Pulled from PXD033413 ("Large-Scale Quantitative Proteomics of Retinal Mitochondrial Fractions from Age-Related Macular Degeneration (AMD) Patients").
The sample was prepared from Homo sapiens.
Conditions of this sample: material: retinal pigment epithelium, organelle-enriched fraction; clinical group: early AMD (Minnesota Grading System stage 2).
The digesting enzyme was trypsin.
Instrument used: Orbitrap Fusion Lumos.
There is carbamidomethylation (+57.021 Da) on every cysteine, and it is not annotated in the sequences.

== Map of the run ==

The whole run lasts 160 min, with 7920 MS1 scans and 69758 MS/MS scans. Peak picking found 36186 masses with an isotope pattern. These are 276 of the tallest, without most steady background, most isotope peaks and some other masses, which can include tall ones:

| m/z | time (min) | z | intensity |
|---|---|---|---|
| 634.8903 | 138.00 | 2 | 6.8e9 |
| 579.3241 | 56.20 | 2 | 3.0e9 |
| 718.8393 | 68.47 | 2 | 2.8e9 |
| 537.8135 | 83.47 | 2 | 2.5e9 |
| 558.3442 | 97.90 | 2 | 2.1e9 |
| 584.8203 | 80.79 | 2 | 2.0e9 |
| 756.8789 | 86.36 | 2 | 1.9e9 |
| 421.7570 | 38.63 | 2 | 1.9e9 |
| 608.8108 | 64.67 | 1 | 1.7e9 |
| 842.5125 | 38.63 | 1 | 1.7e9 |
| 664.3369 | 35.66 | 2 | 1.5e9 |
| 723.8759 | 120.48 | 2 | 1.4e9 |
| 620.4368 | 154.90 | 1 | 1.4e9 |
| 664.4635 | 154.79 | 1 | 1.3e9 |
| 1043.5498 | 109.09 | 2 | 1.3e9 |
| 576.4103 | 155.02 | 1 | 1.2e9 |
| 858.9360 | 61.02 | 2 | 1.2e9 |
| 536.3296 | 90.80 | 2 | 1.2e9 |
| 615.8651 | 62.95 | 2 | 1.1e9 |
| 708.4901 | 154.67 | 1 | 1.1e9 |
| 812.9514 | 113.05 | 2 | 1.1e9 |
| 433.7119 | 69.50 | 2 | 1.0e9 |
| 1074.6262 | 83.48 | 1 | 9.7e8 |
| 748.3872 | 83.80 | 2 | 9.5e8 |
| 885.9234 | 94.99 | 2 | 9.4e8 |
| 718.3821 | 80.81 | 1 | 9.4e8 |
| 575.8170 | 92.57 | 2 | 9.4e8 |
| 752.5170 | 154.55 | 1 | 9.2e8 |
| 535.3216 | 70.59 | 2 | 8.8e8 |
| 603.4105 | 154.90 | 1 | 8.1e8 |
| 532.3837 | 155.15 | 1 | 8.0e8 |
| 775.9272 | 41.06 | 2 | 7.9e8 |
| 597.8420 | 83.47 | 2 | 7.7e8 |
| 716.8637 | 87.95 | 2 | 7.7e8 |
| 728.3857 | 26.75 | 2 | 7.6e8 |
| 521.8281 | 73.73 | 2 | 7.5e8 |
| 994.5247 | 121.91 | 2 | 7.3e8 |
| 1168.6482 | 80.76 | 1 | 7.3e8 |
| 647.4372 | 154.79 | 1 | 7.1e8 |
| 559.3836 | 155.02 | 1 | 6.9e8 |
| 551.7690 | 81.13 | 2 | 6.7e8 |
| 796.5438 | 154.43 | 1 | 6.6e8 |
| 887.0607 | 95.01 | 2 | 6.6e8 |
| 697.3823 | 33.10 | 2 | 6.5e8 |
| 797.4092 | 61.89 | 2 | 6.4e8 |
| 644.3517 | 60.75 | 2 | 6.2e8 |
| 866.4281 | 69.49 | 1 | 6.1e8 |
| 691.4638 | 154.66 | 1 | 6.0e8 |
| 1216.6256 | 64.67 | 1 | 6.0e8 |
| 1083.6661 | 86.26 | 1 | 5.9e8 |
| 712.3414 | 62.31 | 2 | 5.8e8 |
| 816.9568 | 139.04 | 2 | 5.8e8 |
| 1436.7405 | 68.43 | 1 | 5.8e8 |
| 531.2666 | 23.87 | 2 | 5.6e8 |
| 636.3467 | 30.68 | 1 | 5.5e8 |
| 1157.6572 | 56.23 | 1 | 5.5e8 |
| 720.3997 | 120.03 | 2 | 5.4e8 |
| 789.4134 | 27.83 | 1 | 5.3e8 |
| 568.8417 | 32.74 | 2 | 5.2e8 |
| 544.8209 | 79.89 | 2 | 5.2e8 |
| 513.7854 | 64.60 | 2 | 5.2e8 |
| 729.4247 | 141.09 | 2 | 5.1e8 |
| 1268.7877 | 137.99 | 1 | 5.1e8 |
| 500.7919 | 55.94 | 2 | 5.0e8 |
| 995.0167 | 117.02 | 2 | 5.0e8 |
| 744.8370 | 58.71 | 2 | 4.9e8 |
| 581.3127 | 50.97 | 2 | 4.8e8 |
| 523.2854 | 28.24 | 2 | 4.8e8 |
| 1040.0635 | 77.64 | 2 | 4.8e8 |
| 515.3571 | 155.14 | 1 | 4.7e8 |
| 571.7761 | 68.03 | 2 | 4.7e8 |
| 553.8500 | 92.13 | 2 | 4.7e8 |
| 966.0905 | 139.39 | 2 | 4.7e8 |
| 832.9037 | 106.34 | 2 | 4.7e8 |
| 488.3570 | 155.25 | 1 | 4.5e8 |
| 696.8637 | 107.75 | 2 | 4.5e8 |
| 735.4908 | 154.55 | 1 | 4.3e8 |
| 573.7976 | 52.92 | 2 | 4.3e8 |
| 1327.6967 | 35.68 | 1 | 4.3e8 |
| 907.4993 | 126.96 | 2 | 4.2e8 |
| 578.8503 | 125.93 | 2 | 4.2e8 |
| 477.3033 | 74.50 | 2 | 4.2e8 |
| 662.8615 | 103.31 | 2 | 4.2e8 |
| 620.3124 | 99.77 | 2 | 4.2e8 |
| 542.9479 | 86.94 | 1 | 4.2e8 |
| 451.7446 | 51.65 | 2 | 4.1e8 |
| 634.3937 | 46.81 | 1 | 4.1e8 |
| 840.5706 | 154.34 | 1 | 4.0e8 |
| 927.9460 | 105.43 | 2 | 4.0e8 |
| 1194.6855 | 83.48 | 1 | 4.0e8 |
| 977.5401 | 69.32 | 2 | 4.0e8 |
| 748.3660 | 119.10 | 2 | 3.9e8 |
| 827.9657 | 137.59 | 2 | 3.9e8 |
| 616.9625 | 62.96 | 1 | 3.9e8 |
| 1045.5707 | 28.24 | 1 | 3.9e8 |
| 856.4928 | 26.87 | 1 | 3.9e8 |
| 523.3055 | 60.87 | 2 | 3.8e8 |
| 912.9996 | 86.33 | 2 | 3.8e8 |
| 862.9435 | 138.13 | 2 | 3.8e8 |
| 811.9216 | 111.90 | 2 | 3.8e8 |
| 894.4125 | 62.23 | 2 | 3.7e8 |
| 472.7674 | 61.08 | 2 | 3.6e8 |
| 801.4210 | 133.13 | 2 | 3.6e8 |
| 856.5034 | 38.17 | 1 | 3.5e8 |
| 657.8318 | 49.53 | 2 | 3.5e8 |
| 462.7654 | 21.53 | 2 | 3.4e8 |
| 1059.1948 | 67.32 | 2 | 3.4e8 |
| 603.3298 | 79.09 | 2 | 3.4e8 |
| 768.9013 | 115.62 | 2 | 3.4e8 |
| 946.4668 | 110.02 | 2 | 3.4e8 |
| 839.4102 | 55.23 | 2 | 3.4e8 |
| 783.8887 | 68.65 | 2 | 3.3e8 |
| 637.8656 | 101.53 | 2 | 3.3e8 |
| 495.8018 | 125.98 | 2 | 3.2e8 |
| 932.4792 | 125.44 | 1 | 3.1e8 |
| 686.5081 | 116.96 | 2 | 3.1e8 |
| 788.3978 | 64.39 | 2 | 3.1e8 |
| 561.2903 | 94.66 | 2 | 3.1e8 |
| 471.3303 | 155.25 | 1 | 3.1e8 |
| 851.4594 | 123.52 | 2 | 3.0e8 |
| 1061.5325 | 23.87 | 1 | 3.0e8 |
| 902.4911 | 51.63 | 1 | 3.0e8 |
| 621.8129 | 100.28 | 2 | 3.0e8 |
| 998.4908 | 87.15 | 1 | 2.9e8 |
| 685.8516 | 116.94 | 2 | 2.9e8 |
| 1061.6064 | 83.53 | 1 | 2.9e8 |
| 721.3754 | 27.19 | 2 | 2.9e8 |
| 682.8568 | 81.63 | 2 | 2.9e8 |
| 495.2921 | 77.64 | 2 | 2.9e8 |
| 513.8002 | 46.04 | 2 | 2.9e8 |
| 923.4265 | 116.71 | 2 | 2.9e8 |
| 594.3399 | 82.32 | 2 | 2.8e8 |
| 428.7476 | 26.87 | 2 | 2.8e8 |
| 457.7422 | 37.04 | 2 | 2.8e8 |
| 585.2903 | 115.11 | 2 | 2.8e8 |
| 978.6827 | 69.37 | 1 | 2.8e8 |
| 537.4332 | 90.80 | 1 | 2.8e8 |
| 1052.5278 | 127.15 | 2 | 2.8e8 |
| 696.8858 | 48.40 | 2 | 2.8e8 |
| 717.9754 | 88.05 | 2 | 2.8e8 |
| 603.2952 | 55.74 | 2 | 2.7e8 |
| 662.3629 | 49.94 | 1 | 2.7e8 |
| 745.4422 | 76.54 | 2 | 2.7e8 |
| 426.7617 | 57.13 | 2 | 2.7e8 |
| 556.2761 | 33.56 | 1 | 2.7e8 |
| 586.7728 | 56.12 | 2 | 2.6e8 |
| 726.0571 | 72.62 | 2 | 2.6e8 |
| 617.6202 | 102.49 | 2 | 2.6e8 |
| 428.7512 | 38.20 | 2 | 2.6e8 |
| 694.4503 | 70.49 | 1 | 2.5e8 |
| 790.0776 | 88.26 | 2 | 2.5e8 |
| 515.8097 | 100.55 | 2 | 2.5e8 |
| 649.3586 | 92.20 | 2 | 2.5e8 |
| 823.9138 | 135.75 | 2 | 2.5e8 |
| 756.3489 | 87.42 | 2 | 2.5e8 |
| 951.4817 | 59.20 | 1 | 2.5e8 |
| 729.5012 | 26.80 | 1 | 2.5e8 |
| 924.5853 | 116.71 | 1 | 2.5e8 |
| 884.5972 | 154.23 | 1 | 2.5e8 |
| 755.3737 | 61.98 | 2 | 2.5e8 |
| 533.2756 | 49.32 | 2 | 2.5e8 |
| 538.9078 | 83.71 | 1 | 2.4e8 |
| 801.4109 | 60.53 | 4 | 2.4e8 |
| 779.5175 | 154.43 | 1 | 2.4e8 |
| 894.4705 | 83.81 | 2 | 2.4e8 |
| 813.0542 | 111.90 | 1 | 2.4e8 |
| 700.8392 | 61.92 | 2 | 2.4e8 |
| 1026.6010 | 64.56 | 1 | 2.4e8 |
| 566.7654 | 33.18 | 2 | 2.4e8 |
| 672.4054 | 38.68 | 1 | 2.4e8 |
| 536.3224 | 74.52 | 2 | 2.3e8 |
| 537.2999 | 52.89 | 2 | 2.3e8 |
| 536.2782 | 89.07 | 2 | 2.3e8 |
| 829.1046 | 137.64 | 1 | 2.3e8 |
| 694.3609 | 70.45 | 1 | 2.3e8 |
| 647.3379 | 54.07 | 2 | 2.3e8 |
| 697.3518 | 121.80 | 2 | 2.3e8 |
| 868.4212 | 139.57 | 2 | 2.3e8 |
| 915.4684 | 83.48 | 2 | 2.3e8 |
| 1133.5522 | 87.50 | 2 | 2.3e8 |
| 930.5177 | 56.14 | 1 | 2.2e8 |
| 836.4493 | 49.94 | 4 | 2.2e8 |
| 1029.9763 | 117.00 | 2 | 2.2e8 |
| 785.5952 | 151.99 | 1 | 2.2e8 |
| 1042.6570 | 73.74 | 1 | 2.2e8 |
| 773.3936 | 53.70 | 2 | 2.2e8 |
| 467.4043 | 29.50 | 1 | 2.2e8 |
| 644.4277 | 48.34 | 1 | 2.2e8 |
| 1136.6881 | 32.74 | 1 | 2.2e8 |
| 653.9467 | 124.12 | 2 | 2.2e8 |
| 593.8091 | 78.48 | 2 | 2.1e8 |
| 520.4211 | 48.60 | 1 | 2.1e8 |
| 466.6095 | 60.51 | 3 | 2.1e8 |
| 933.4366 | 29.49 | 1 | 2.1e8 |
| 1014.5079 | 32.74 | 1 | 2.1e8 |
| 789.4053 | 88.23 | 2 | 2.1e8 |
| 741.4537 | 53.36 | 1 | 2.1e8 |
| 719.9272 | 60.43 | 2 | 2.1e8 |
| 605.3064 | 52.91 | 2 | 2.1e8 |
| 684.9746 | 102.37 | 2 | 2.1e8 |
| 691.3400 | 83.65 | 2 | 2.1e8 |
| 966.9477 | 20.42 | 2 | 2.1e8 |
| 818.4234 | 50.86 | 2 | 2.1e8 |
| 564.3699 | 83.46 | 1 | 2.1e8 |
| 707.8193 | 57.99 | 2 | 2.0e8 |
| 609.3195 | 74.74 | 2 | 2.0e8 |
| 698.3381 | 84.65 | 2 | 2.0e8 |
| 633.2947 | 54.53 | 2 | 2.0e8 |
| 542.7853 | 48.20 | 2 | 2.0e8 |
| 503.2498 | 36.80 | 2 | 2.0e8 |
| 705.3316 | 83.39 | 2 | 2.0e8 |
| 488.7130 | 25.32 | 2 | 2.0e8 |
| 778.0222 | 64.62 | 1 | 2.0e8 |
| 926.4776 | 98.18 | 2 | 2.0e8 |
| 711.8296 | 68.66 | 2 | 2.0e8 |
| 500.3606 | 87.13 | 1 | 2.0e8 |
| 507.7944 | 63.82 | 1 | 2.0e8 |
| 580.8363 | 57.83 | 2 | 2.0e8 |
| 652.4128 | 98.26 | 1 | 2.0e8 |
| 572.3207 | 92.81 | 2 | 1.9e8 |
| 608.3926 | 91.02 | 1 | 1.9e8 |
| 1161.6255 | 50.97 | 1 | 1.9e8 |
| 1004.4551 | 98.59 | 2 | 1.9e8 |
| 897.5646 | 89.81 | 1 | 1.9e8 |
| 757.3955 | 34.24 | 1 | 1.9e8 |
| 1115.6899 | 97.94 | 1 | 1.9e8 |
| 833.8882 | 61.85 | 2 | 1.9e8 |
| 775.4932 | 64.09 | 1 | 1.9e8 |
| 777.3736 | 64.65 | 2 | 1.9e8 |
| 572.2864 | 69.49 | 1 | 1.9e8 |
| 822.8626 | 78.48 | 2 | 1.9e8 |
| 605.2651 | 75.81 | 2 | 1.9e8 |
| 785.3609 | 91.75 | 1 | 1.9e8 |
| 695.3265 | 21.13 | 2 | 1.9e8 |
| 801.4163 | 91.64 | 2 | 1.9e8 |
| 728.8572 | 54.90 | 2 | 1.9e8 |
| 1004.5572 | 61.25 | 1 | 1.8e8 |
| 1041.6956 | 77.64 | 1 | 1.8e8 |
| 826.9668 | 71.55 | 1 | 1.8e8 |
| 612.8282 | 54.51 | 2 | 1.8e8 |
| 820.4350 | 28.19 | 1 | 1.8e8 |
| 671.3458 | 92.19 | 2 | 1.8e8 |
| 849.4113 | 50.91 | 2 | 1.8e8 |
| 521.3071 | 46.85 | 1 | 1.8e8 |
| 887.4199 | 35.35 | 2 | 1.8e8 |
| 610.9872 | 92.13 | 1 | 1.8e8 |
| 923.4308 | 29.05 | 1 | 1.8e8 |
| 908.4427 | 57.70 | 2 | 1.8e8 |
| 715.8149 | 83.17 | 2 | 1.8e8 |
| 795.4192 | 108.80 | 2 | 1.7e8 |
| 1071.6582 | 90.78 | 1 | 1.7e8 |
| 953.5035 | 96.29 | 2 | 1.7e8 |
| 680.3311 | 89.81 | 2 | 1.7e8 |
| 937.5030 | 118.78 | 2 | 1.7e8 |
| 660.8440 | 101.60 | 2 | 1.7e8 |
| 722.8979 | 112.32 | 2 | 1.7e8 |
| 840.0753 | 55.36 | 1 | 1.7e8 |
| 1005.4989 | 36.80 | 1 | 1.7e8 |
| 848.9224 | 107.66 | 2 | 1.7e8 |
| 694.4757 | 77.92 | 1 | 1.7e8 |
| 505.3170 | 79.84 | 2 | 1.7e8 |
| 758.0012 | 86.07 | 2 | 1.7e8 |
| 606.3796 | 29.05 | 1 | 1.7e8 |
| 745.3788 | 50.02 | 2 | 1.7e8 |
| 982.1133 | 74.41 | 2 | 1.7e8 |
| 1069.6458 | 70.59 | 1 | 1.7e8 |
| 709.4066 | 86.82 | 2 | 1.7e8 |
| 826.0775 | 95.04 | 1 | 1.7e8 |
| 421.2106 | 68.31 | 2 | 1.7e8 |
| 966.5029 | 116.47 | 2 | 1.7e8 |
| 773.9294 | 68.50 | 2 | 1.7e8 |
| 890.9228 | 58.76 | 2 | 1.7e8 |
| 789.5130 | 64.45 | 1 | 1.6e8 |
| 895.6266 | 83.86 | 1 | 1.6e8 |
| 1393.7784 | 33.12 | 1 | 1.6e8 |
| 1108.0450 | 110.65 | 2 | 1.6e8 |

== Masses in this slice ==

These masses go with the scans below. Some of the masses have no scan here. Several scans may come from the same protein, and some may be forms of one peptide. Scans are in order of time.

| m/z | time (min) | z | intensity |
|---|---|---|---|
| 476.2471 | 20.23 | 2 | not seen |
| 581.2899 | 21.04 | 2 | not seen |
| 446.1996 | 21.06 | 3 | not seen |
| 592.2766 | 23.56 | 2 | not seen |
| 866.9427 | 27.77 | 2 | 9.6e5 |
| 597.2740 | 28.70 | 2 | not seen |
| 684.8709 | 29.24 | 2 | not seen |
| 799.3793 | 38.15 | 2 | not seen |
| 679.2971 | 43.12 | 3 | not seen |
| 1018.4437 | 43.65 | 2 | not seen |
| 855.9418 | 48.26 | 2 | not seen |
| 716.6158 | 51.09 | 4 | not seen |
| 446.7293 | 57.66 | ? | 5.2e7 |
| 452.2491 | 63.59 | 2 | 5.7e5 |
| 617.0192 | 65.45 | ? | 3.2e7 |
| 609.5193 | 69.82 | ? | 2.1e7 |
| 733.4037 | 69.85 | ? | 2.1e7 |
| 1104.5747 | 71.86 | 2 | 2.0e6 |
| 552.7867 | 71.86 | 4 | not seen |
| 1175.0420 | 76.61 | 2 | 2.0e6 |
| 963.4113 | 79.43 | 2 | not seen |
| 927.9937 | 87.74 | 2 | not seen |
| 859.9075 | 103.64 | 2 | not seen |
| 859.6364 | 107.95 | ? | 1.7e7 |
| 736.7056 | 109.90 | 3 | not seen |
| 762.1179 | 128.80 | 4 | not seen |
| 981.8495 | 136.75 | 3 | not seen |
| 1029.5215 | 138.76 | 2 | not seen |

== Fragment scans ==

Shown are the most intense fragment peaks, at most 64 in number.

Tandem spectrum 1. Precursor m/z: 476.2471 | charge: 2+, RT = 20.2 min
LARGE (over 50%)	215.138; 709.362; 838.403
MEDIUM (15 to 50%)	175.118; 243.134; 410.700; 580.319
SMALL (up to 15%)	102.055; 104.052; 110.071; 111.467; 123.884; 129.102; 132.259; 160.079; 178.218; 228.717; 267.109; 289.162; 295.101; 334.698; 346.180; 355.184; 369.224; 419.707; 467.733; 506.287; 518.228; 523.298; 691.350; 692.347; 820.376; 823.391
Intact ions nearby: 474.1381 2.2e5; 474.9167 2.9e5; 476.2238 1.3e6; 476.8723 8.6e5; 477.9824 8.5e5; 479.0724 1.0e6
What each peak is:
102.055	imm(E)
175.118	y1
215.138	a2
243.134	b2
346.180	y6-H2O++
355.184	y6++
410.700	y7-H2O++
419.707	y7++
467.733	parent-NH3++
523.298	y4
580.319	y5
691.350	y6-H2O
709.362	y6
838.403	y7
Rank 1: IEEGGYKR
Confidence: 99%
From: NAD-capped RNA hydrolase NUDT12 (NUDT12, Q9BQG2)

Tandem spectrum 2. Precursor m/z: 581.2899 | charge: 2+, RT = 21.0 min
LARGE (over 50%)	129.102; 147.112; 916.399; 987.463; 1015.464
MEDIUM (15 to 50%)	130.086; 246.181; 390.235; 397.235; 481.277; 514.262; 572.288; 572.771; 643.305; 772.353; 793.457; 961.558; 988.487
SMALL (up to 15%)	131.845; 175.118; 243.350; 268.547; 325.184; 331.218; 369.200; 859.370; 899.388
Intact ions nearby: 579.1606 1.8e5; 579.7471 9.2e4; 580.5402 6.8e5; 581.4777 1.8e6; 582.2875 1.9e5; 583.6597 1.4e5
What each peak is:
129.102	y1-H2O
130.086	y1-NH3
147.112	y1
246.181	y2
390.235	y4
514.262	b4
572.288	parent-H2O++
572.771	parent-NH3++
643.305	b5
772.353	b6
859.370	b7
916.399	b8
987.463	y9-H2O
1015.464	b9
Rank 1: REVEEESGVK
Confidence: 99%
From: NAD-capped RNA hydrolase NUDT12 (NUDT12, Q9BQG2)

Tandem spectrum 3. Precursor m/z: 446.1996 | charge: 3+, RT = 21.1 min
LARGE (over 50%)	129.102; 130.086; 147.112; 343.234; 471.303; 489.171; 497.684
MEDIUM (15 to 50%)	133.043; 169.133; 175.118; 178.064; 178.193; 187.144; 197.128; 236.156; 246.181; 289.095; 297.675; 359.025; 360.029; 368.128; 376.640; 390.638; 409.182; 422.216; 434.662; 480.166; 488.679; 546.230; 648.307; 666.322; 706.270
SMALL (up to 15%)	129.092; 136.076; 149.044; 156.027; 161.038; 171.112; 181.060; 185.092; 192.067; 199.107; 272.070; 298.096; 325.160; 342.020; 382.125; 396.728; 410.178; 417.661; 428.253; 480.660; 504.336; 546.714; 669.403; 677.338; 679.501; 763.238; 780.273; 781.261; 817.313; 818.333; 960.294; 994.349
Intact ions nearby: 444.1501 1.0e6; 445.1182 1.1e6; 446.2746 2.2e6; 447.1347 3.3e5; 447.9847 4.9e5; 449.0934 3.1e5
What each peak is:
129.102	y1-H2O
130.086	y1-NH3
133.043	a1
147.112	y1
246.181	y2
272.070	b2-NH3
289.095	b2
343.234	y3
382.125	b6-NH3++
390.638	b6++
409.182	int GHVD
488.679	b8-H2O++
489.171	b8-NH3++
497.684	b8++
763.238	b6-NH3
780.273	b6
994.349	b8
Rank 1: CQCHGHVDPVK
Confidence: 99%
From: Multiple epidermal growth factor-like domains protein 9 (MEGF9, Q9H1U4)

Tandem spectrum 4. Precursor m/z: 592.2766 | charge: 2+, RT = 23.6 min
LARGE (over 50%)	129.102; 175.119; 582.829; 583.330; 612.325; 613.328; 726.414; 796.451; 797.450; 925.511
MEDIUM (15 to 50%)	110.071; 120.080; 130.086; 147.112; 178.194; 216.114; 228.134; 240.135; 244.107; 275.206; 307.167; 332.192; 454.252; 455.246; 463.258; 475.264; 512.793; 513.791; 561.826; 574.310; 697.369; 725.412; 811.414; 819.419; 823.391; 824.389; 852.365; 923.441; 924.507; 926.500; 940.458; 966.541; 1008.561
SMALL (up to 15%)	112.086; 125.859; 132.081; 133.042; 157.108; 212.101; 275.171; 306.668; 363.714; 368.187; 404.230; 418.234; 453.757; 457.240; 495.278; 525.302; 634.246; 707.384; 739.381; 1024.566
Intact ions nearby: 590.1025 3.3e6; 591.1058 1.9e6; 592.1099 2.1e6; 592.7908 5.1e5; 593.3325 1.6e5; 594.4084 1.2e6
What each peak is:
110.071	imm(H)
129.102	y1-H2O
130.086	y1-NH3
147.112	y1
216.114	a2
244.107	b2
275.171	y2
332.192	y3
697.369	y6
811.414	y7
852.365	b7
940.458	y8
Rank 1: GWENHVEGQK
Confidence: 90%
From: Cytoplasmic dynein 1 heavy chain 1 (DYNC1H1, Q14204)

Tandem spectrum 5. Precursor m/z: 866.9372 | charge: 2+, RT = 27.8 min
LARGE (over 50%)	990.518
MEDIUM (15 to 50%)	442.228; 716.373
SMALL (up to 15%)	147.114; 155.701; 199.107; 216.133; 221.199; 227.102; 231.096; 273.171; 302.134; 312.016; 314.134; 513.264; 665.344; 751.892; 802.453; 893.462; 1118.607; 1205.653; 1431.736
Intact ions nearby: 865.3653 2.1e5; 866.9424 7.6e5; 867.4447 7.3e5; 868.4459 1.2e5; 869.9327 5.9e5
What each peak is:
199.107	int PE-CO
216.133	int SK
227.102	int PE
231.096	b2
302.134	b3
314.134	int PES
442.228	int PESK
716.373	y14++
751.892	y15++
893.462	y9
990.518	y10
1118.607	y11
1205.653	y12
1431.736	y14
Rank 1: TEAPESKPGSSSSLSLR
Confidence: 90%
From: Battenin (CLN3, Q13286)

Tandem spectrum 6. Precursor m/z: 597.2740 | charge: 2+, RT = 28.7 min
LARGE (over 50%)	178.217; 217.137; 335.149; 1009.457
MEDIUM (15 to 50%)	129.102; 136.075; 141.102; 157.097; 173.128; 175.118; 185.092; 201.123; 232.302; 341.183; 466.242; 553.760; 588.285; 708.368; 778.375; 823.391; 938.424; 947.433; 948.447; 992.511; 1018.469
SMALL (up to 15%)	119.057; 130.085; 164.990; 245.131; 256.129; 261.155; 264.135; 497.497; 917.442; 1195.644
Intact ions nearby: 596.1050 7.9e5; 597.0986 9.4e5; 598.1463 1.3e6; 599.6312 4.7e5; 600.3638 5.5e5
What each peak is:
136.075	imm(Y)
157.097	a2
175.118	y1
185.092	b2
256.129	b3
466.242	y3
553.760	y9++
708.368	y5
823.391	y6
938.424	y7
1009.457	y8
Rank 1: SPADDELYQR
Confidence: 99%
From: NADH dehydrogenase [ubiquinone] 1 alpha subcomplex assembly factor 3 (NDUFAF3, Q9BU61)

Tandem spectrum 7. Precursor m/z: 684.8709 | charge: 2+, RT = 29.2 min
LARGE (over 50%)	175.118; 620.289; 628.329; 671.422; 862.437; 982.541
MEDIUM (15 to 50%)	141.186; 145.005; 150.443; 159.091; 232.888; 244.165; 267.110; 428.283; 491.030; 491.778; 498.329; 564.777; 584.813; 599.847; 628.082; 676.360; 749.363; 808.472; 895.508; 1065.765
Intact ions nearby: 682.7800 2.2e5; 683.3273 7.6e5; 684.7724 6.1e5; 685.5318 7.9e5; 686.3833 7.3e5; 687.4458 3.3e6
What each peak is:
159.091	imm(W)
175.118	y1
491.778	y9++
584.813	y10++
628.329	y11++
671.422	y6
676.360	parent-NH3++
808.472	y7
895.508	y8
982.541	y9
Rank 1: LSWSSHGTPLKR
Confidence: 99%
From: Ubiquitin carboxyl-terminal hydrolase 30 (USP30, Q70CQ3)

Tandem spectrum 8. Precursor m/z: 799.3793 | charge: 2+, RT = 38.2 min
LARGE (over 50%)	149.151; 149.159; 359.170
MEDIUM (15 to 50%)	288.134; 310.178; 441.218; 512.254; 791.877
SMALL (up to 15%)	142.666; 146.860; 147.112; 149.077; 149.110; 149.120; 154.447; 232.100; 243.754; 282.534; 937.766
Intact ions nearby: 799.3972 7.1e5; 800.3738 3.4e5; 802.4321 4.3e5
What each peak is: none
Rank 1: no confident match

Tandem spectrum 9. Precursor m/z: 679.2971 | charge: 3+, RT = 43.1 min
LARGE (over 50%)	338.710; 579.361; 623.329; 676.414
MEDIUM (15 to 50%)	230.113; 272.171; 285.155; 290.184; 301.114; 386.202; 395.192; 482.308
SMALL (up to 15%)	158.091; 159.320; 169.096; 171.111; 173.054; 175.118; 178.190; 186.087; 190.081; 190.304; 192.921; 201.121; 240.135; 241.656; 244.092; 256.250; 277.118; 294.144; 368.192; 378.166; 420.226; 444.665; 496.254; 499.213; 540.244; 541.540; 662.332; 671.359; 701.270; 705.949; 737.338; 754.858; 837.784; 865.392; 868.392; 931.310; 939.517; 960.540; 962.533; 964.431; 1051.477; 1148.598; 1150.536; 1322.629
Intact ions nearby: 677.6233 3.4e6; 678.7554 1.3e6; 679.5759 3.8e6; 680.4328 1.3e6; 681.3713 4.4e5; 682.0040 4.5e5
What each peak is:
158.091	y1-NH3
169.096	int PA
173.054	b2
175.118	y1
230.113	int AAS
240.135	int PAA
241.656	y4++
244.092	int DQ
272.171	y2
290.184	y5++
301.114	b3
338.710	y6++
368.192	int QPAA
482.308	y4
499.213	int PAASGD
540.244	b6
579.361	y5
676.414	y6
868.392	y17++
1150.536	y10
Rank 1: GDQPAASGDSDDDEPPPLPR
Confidence: 90%
From: Membrane-associated progesterone receptor component 1 (PGRMC1, O00264)

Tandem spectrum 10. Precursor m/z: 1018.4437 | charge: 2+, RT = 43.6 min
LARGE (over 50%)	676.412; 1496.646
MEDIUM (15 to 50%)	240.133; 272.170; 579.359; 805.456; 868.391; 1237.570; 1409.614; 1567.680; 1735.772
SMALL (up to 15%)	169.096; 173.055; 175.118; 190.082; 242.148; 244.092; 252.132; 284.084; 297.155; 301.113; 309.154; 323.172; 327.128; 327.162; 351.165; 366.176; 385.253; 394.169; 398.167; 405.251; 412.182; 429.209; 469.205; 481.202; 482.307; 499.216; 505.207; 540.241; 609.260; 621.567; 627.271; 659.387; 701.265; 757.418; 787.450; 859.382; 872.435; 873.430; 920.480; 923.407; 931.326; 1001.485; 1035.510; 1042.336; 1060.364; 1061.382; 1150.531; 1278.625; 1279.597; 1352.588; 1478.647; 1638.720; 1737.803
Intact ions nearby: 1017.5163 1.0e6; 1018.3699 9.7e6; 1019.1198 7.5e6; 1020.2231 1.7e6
The same neutral mass as scan 9, at another charge. Shared peaks include that scan's b6, y1, y2, y4, y5, y6, y10 and y17++.
What each peak is:
169.096	int PA
173.055	b2
175.118	y1
240.133	int PAA
244.092	int DQ
272.170	y2
284.084	b3-NH3
297.155	int QPA
301.113	b3
327.162	int PAAS
385.253	y3
398.167	b4
405.251	int PPPL
412.182	int DQPA
469.205	b5
482.307	y4
499.216	int PAASGD
540.241	b6
579.359	y5
609.260	b7-H2O
627.271	b7
659.387	y6-NH3
676.412	y6
787.450	y7-H2O
805.456	y7
859.382	y17-H2O++
868.391	y17++
920.480	y8
923.407	y18-H2O++
1035.510	y9
1150.531	y10
1237.570	y11
1352.588	y12
1409.614	y13
1478.647	y14-H2O
1496.646	y14
1567.680	y15
1638.720	y16
1735.772	y17
Rank 1: GDQPAASGDSDDDEPPPLPR
Confidence: 99%
From: Membrane-associated progesterone receptor component 1 (PGRMC1, O00264)

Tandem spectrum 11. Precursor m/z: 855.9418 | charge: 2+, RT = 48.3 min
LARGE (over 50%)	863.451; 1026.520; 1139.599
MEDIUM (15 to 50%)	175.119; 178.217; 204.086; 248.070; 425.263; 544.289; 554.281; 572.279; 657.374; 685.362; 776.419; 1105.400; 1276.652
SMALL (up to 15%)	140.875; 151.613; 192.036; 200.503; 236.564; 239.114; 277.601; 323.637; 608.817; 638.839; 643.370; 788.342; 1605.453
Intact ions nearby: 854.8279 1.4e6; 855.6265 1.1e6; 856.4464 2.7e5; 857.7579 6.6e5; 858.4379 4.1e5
What each peak is:
175.119	y1
239.114	int TH
572.279	b5
638.839	y11++
685.362	b6
776.419	y7
863.451	y8
1026.520	y9
1139.599	y10
1276.652	y11
Rank 1: LGYTHLYSSTQVSVR
Confidence: 90%
From: Dolichyl-diphosphooligosaccharide--protein glycosyltransferase 48 kDa subunit (DDOST, P39656)

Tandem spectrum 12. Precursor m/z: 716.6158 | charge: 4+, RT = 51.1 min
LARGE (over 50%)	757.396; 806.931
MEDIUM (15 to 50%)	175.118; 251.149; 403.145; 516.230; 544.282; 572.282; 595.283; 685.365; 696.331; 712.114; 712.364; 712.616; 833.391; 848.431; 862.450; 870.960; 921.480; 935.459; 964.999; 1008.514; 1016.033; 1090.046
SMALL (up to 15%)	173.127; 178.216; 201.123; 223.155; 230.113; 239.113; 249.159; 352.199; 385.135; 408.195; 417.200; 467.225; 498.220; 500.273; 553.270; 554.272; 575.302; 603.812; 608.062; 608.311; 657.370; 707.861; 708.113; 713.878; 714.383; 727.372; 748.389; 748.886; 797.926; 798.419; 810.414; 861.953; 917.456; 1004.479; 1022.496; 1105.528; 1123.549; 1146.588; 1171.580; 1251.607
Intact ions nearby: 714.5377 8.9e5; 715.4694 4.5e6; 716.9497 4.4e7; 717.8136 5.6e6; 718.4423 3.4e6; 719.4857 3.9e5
Against scan 11, the neutral mass is about 1152.57 Da heavier. The peaks in common include that scan's b5, b6 and y1.
What each peak is:
175.118	y1
223.155	int HL-CO
230.113	int TQ
239.113	int TH
251.149	int HL
352.199	int THL
408.195	y6-H2O++
417.200	y6++
467.225	y3
553.270	b10-H2O++
554.272	b5-H2O
572.282	b5
595.283	y4
657.370	a6
685.365	b6
696.331	y5
712.114	parent-H2O++++
712.364	parent-NH3++++
712.616	parent-NH3++++ isotope
713.878	y11++
714.383	y11++ isotope
748.389	y12-H2O++
748.886	y12-NH3++
757.396	y12++
797.926	y13-H2O++
798.419	y13-NH3++
806.931	y13++
810.414	y20+++
833.391	y6
848.431	b7
861.953	y14-H2O++
862.450	y14-NH3++
870.960	y14++
917.456	y23+++
921.480	y15++
935.459	b8
964.999	y16++
1004.479	b9-H2O
1008.514	y17++
1016.033	b18++
1022.496	b9
1090.046	y18++
1105.528	b10-H2O
1123.549	b10
1146.588	y19++
1171.580	y9
1251.607	b11
Rank 1: LGYTHLYSSTQVSVRPLQHTQYER
Confidence: 99%
From: Dolichyl-diphosphooligosaccharide--protein glycosyltransferase 48 kDa subunit (DDOST, P39656)

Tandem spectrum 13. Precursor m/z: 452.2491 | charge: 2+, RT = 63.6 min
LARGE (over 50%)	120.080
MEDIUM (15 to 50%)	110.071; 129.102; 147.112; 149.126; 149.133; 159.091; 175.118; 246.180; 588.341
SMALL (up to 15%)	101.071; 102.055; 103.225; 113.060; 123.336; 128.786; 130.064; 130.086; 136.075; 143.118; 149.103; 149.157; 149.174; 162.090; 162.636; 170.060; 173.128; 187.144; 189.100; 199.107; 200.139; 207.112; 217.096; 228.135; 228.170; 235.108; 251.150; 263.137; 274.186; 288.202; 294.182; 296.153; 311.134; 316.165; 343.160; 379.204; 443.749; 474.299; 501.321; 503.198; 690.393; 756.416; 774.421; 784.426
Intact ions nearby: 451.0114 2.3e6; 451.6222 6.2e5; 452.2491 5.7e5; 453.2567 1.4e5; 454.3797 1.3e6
What each peak is:
120.080	imm(F)
129.102	y1-H2O
130.086	y1-NH3
147.112	y1
189.100	a2
217.096	b2
228.170	y2-H2O
246.180	y2
316.165	b3
343.160	int NLD
474.299	y4
588.341	y5
756.416	y7
Rank 1: FS(-h2o)VNLDVK
Confidence: 50%
Also possible: FSVNLD(-h2o)VK - 30%; something unlisted - 20%
Localization is not certain.
From: Alpha-crystallin B chain (CRYAB, P02511), if the peptide is right

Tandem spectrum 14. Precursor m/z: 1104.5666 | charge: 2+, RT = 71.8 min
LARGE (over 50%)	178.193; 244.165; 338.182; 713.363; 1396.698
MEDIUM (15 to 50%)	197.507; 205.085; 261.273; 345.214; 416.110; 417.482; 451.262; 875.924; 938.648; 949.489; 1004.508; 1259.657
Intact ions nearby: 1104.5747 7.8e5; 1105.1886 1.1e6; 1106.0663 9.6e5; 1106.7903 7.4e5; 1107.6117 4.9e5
What each peak is:
244.165	y2
338.182	b3
345.214	y3
451.262	b4
713.363	b6
875.924	b15++
949.489	b8
1004.508	y17++
1259.657	y11
1396.698	y12
Rank 1: VTHLFDVHSLEQQSEITPK
Confidence: 99%
From: Ubiquitin carboxyl-terminal hydrolase 30 (USP30, Q70CQ3)

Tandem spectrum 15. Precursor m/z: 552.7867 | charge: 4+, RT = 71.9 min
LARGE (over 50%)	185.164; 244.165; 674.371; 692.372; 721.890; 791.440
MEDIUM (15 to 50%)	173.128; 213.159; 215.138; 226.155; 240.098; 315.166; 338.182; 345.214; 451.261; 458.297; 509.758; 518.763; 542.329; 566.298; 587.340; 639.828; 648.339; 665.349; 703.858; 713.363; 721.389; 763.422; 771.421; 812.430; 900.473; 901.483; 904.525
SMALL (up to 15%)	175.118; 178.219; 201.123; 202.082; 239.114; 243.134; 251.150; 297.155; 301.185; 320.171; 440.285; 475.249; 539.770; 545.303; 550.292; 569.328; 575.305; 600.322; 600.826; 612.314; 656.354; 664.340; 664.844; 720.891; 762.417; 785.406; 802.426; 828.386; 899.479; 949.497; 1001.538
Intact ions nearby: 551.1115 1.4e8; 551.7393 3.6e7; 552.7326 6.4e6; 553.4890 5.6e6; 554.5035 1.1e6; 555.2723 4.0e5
The same neutral mass as scan 14, at another charge and at about the same time. Recurring here: that scan's b3, b4, b6, b8, y2 and y3.
What each peak is:
173.128	a2
201.123	b2
215.138	int IT
226.155	y2-H2O
239.114	int TH
243.134	int LE
244.165	y2
251.150	int HL
320.171	b3-H2O
338.182	b3
345.214	y3
440.285	y4-H2O
451.261	b4
458.297	y4
475.249	b8++
509.758	b9-H2O++
518.763	b9++
566.298	b10-H2O++
569.328	y5-H2O
575.305	b10++
587.340	y5
639.828	b11++
656.354	y6-H2O
674.371	y6
703.858	b12++
713.363	b6
785.406	y7-NH3
802.426	y7
812.430	b7
949.497	b8
Rank 1: VTHLFDVHSLEQQSEITPK
Confidence: 99%
From: Ubiquitin carboxyl-terminal hydrolase 30 (USP30, Q70CQ3)

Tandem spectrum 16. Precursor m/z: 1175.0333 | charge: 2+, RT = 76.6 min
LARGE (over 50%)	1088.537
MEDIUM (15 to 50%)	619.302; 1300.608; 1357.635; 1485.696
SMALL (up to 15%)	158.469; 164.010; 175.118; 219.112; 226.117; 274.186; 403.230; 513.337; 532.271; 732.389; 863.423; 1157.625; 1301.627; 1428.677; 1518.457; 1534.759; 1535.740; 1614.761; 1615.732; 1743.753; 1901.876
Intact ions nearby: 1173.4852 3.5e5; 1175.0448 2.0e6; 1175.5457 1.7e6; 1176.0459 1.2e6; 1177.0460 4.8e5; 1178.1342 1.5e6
What each peak is:
175.118	y1
219.112	b2
226.117	int PQ
274.186	y2
403.230	y3
532.271	y4
619.302	y5
732.389	y6
863.423	y7
1088.537	y9
1300.608	y11
1357.635	y12
1428.677	y13
1485.696	y14
1614.761	y15
1743.753	y16
1901.876	y18
Rank 1: AFAGTGTEEGAGPDPQMLSEEVR
Confidence: 99%
From: Apolipoprotein A-V (APOA5, Q6Q788)

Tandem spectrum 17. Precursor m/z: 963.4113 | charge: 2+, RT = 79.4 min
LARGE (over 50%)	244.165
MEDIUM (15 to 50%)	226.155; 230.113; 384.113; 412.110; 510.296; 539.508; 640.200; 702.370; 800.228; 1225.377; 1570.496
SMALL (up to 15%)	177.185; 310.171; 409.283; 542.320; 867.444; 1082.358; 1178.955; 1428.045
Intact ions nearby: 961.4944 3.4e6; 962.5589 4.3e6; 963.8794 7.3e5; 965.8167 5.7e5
What each peak is: none
Rank 1: not identified

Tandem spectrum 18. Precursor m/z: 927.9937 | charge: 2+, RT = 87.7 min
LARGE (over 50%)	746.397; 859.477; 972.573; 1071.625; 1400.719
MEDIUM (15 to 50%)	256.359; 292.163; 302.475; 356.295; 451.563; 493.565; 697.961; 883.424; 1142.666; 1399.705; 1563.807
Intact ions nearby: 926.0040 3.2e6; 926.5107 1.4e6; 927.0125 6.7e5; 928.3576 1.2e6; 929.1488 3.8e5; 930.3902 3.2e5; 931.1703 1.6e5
What each peak is:
292.163	b2
746.397	y7
859.477	y8
883.424	b7
972.573	y9
1071.625	y10
1142.666	y11
1563.807	y14
Rank 1: YKEEYAVLISEAQAIK
Confidence: 90%
From: Cytoplasmic dynein 1 heavy chain 1 (DYNC1H1, Q14204)

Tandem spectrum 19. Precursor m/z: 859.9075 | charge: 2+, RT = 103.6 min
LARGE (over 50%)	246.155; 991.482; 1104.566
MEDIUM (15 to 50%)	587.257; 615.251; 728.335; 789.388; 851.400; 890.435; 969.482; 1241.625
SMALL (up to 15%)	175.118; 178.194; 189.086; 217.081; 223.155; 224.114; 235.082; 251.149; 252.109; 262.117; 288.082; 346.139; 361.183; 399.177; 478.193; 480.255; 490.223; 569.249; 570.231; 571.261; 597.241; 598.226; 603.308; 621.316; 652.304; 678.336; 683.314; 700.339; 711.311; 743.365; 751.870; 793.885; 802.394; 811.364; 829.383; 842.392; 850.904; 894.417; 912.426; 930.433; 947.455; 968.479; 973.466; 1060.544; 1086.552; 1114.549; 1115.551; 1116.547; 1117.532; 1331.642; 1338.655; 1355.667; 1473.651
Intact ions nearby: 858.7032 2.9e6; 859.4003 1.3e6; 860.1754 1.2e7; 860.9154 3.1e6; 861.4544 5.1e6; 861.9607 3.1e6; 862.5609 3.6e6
What each peak is:
175.118	y1
189.086	a2
217.081	b2
223.155	int HL-CO
224.114	int NH-CO
246.155	y2
251.149	int HL
252.109	int NH
262.117	int FN
346.139	b3-H2O
361.183	y3
399.177	int FNH
478.193	b4
490.223	y4
587.257	a5
597.241	b5-H2O
598.226	b5-NH3
603.308	y5
615.251	b5
621.316	y10++
678.336	y11++
700.339	a6
711.311	b6-NH3
728.335	b6
743.365	y12-NH3++
751.870	y12++
789.388	y6
793.885	y13-NH3++
802.394	y13++
811.364	b7-H2O
829.383	b7
850.904	parent-H2O++
851.400	parent-NH3++
890.435	y7
912.426	b8-H2O
930.433	b8
973.466	y8-H2O
991.482	y8
1086.552	y9-H2O
1104.566	y9
1241.625	y10
1355.667	y11
1473.651	b12
Rank 1: DTFNHLTTWLEDAR
Confidence: 99%
From: Ras-related protein Rab-2A (RAB2A, P61019)

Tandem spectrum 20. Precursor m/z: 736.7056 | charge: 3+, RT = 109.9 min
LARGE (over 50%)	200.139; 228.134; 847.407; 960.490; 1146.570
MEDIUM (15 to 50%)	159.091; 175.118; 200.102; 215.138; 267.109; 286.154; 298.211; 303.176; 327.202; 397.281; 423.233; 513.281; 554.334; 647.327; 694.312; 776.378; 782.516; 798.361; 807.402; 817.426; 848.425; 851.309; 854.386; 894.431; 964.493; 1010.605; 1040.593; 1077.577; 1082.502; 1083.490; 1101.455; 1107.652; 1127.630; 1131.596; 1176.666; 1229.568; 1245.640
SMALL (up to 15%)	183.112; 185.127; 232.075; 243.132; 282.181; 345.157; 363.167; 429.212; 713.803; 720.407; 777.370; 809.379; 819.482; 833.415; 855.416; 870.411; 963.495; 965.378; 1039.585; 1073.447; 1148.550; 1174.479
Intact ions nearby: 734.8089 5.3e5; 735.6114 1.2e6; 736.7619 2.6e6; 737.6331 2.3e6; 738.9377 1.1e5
What each peak is:
267.109	b2
554.334	y10++
713.803	b11++
782.516	y7
851.309	b6
854.386	b14++
1010.605	y9
1101.455	b8
1107.652	y10
Rank 1: HENCYFLHPPMPALLQLK
Confidence: 90%
From: NAD-capped RNA hydrolase NUDT12 (NUDT12, Q9BQG2)
Likely co-fragmented peptide: NIVWIAECIAQR, 2+, precursor 736.88. Ions: y1 175.118, b2 228.134, y2 303.176, b3 327.202, b4 513.281, y5 647.327, y7 847.407, y8 960.490, y9 1146.570, y10 1245.640

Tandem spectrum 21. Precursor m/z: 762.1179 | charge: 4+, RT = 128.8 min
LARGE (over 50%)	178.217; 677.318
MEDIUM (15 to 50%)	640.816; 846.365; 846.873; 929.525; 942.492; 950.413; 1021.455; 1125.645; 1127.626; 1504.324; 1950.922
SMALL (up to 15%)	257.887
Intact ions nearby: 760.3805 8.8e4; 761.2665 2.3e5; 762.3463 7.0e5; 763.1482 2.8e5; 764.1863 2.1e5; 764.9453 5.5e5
What each peak is:
677.318	y7
846.365	y17++
846.873	y17++ isotope
942.492	b8
950.413	y10
1021.455	y11
Rank 1: KHEFLTSVLDALSTDMVHAASDPSSSSGR
Confidence: 60%
Also possible: something unlisted - 40%
From: SPARC-related modular calcium-binding protein 2 (SMOC2, Q9H3U7), if the peptide is right

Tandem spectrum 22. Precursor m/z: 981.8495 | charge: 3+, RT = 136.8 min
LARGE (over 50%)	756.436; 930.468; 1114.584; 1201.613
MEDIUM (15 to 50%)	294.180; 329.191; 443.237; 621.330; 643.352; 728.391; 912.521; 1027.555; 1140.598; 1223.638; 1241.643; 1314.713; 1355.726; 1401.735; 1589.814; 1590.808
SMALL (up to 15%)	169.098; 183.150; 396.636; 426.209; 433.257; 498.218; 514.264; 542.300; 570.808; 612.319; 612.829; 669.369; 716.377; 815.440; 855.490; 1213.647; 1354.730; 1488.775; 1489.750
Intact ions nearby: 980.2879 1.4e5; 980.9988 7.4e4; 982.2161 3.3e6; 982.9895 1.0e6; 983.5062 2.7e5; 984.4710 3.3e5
What each peak is:
169.098	int PA
329.191	y3
426.209	y4-NH3
433.257	b3
443.237	y4
498.218	int PADVD
514.264	b9++
542.300	y5
570.808	b10++
612.319	b11-H2O++
621.330	b11++
643.352	y6
669.369	b12-NH3++
716.377	b6
728.391	b13++
756.436	y7
815.440	b7
855.490	y8
912.521	y9
930.468	b8
1027.555	y10
1114.584	y11
1140.598	b10
1201.613	y12
1223.638	b11-H2O
1241.643	b11
1314.713	y13
1354.730	b12
1355.726	b12 isotope
1401.735	y14
1488.775	y15
1589.814	y16
1590.808	y16 isotope
Rank 1: YRIPADVDPLTITSSLSSDGVLTVNGPR
Confidence: 99%
From: Alpha-crystallin B chain (CRYAB, P02511)

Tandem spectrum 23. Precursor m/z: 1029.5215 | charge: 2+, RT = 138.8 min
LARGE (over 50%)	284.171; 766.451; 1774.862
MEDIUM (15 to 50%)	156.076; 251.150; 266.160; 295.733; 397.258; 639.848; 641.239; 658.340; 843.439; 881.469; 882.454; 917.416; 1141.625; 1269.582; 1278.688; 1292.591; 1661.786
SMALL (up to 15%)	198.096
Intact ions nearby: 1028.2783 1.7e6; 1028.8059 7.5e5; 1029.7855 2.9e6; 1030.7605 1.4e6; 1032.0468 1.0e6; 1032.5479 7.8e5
What each peak is:
251.150	b2
266.160	y2-H2O
284.171	y2
397.258	y3
1269.582	b10-H2O
1661.786	b13
1774.862	b14
Rank 1: IHRSPLCEYMINFIHK
Confidence: 60%
Also possible: something unlisted - 40%
From: Transcriptional enhancer factor TEF-3 (TEAD4, Q15561), if the peptide is right

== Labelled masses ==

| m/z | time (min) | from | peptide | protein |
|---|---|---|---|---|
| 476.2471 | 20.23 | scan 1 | IEEGGYKR | NUDT12 |
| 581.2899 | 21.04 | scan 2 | REVEEESGVK | NUDT12 |
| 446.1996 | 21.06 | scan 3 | CQCHGHVDPVK | MEGF9 |
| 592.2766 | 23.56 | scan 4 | GWENHVEGQK | DYNC1H1 |
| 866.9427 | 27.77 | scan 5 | TEAPESKPGSSSSLSLR | CLN3 |
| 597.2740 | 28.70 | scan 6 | SPADDELYQR | NDUFAF3 |
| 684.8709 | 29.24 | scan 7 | LSWSSHGTPLKR | USP30 |
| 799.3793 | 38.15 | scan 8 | unknown | - |
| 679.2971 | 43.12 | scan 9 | GDQPAASGDSDDDEPPPLPR | PGRMC1 |
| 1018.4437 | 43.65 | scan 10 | GDQPAASGDSDDDEPPPLPR | PGRMC1 |
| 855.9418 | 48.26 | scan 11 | LGYTHLYSSTQVSVR | DDOST |
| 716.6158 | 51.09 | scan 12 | LGYTHLYSSTQVSVRPLQHTQYER | DDOST |
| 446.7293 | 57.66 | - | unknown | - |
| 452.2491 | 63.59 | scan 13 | FS(-h2o)VNLDVK (only a guess) | CRYAB, if the peptide is right |
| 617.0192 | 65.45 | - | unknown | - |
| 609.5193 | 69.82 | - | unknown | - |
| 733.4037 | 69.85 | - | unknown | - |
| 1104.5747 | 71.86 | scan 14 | VTHLFDVHSLEQQSEITPK | USP30 |
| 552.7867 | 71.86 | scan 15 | VTHLFDVHSLEQQSEITPK | USP30 |
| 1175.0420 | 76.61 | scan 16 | AFAGTGTEEGAGPDPQMLSEEVR | APOA5 |
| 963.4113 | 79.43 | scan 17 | unknown | - |
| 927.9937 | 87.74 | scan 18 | YKEEYAVLISEAQAIK | DYNC1H1 |
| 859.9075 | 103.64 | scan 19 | DTFNHLTTWLEDAR | RAB2A |
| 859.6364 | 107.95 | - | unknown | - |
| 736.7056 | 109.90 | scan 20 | HENCYFLHPPMPALLQLK | NUDT12 |
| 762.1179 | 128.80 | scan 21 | KHEFLTSVLDALSTDMVHAASDPSSSSGR (uncertain) | SMOC2, if the peptide is right |
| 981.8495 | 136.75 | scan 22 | YRIPADVDPLTITSSLSSDGVLTVNGPR | CRYAB |
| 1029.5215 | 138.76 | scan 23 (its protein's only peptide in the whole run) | IHRSPLCEYMINFIHK (uncertain) | TEAD4, if the peptide is right (rests on one peptide) |

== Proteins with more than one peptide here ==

- Scans 1, 2 and 20: 3 peptides of NAD-capped RNA hydrolase NUDT12 (NUDT12, Q9BQG2). These scans cover residues 244-261, 293-300 and 369-378 of its 462 residues.
- Scans 4 and 18: 2 peptides of Cytoplasmic dynein 1 heavy chain 1 (DYNC1H1, Q14204). These scans cover residues 672-681 and 3447-3462 of its 4646 residues.
- Scans 7, 14 and 15: 2 peptides of Ubiquitin carboxyl-terminal hydrolase 30 (USP30, Q70CQ3). These scans cover residues 183-201 and 328-339 of its 517 residues.
- Scans 11 and 12: 2 peptides of Dolichyl-diphosphooligosaccharide--protein glycosyltransferase 48 kDa subunit (DDOST, P39656). These scans cover residues 397-420 of its 456 residues.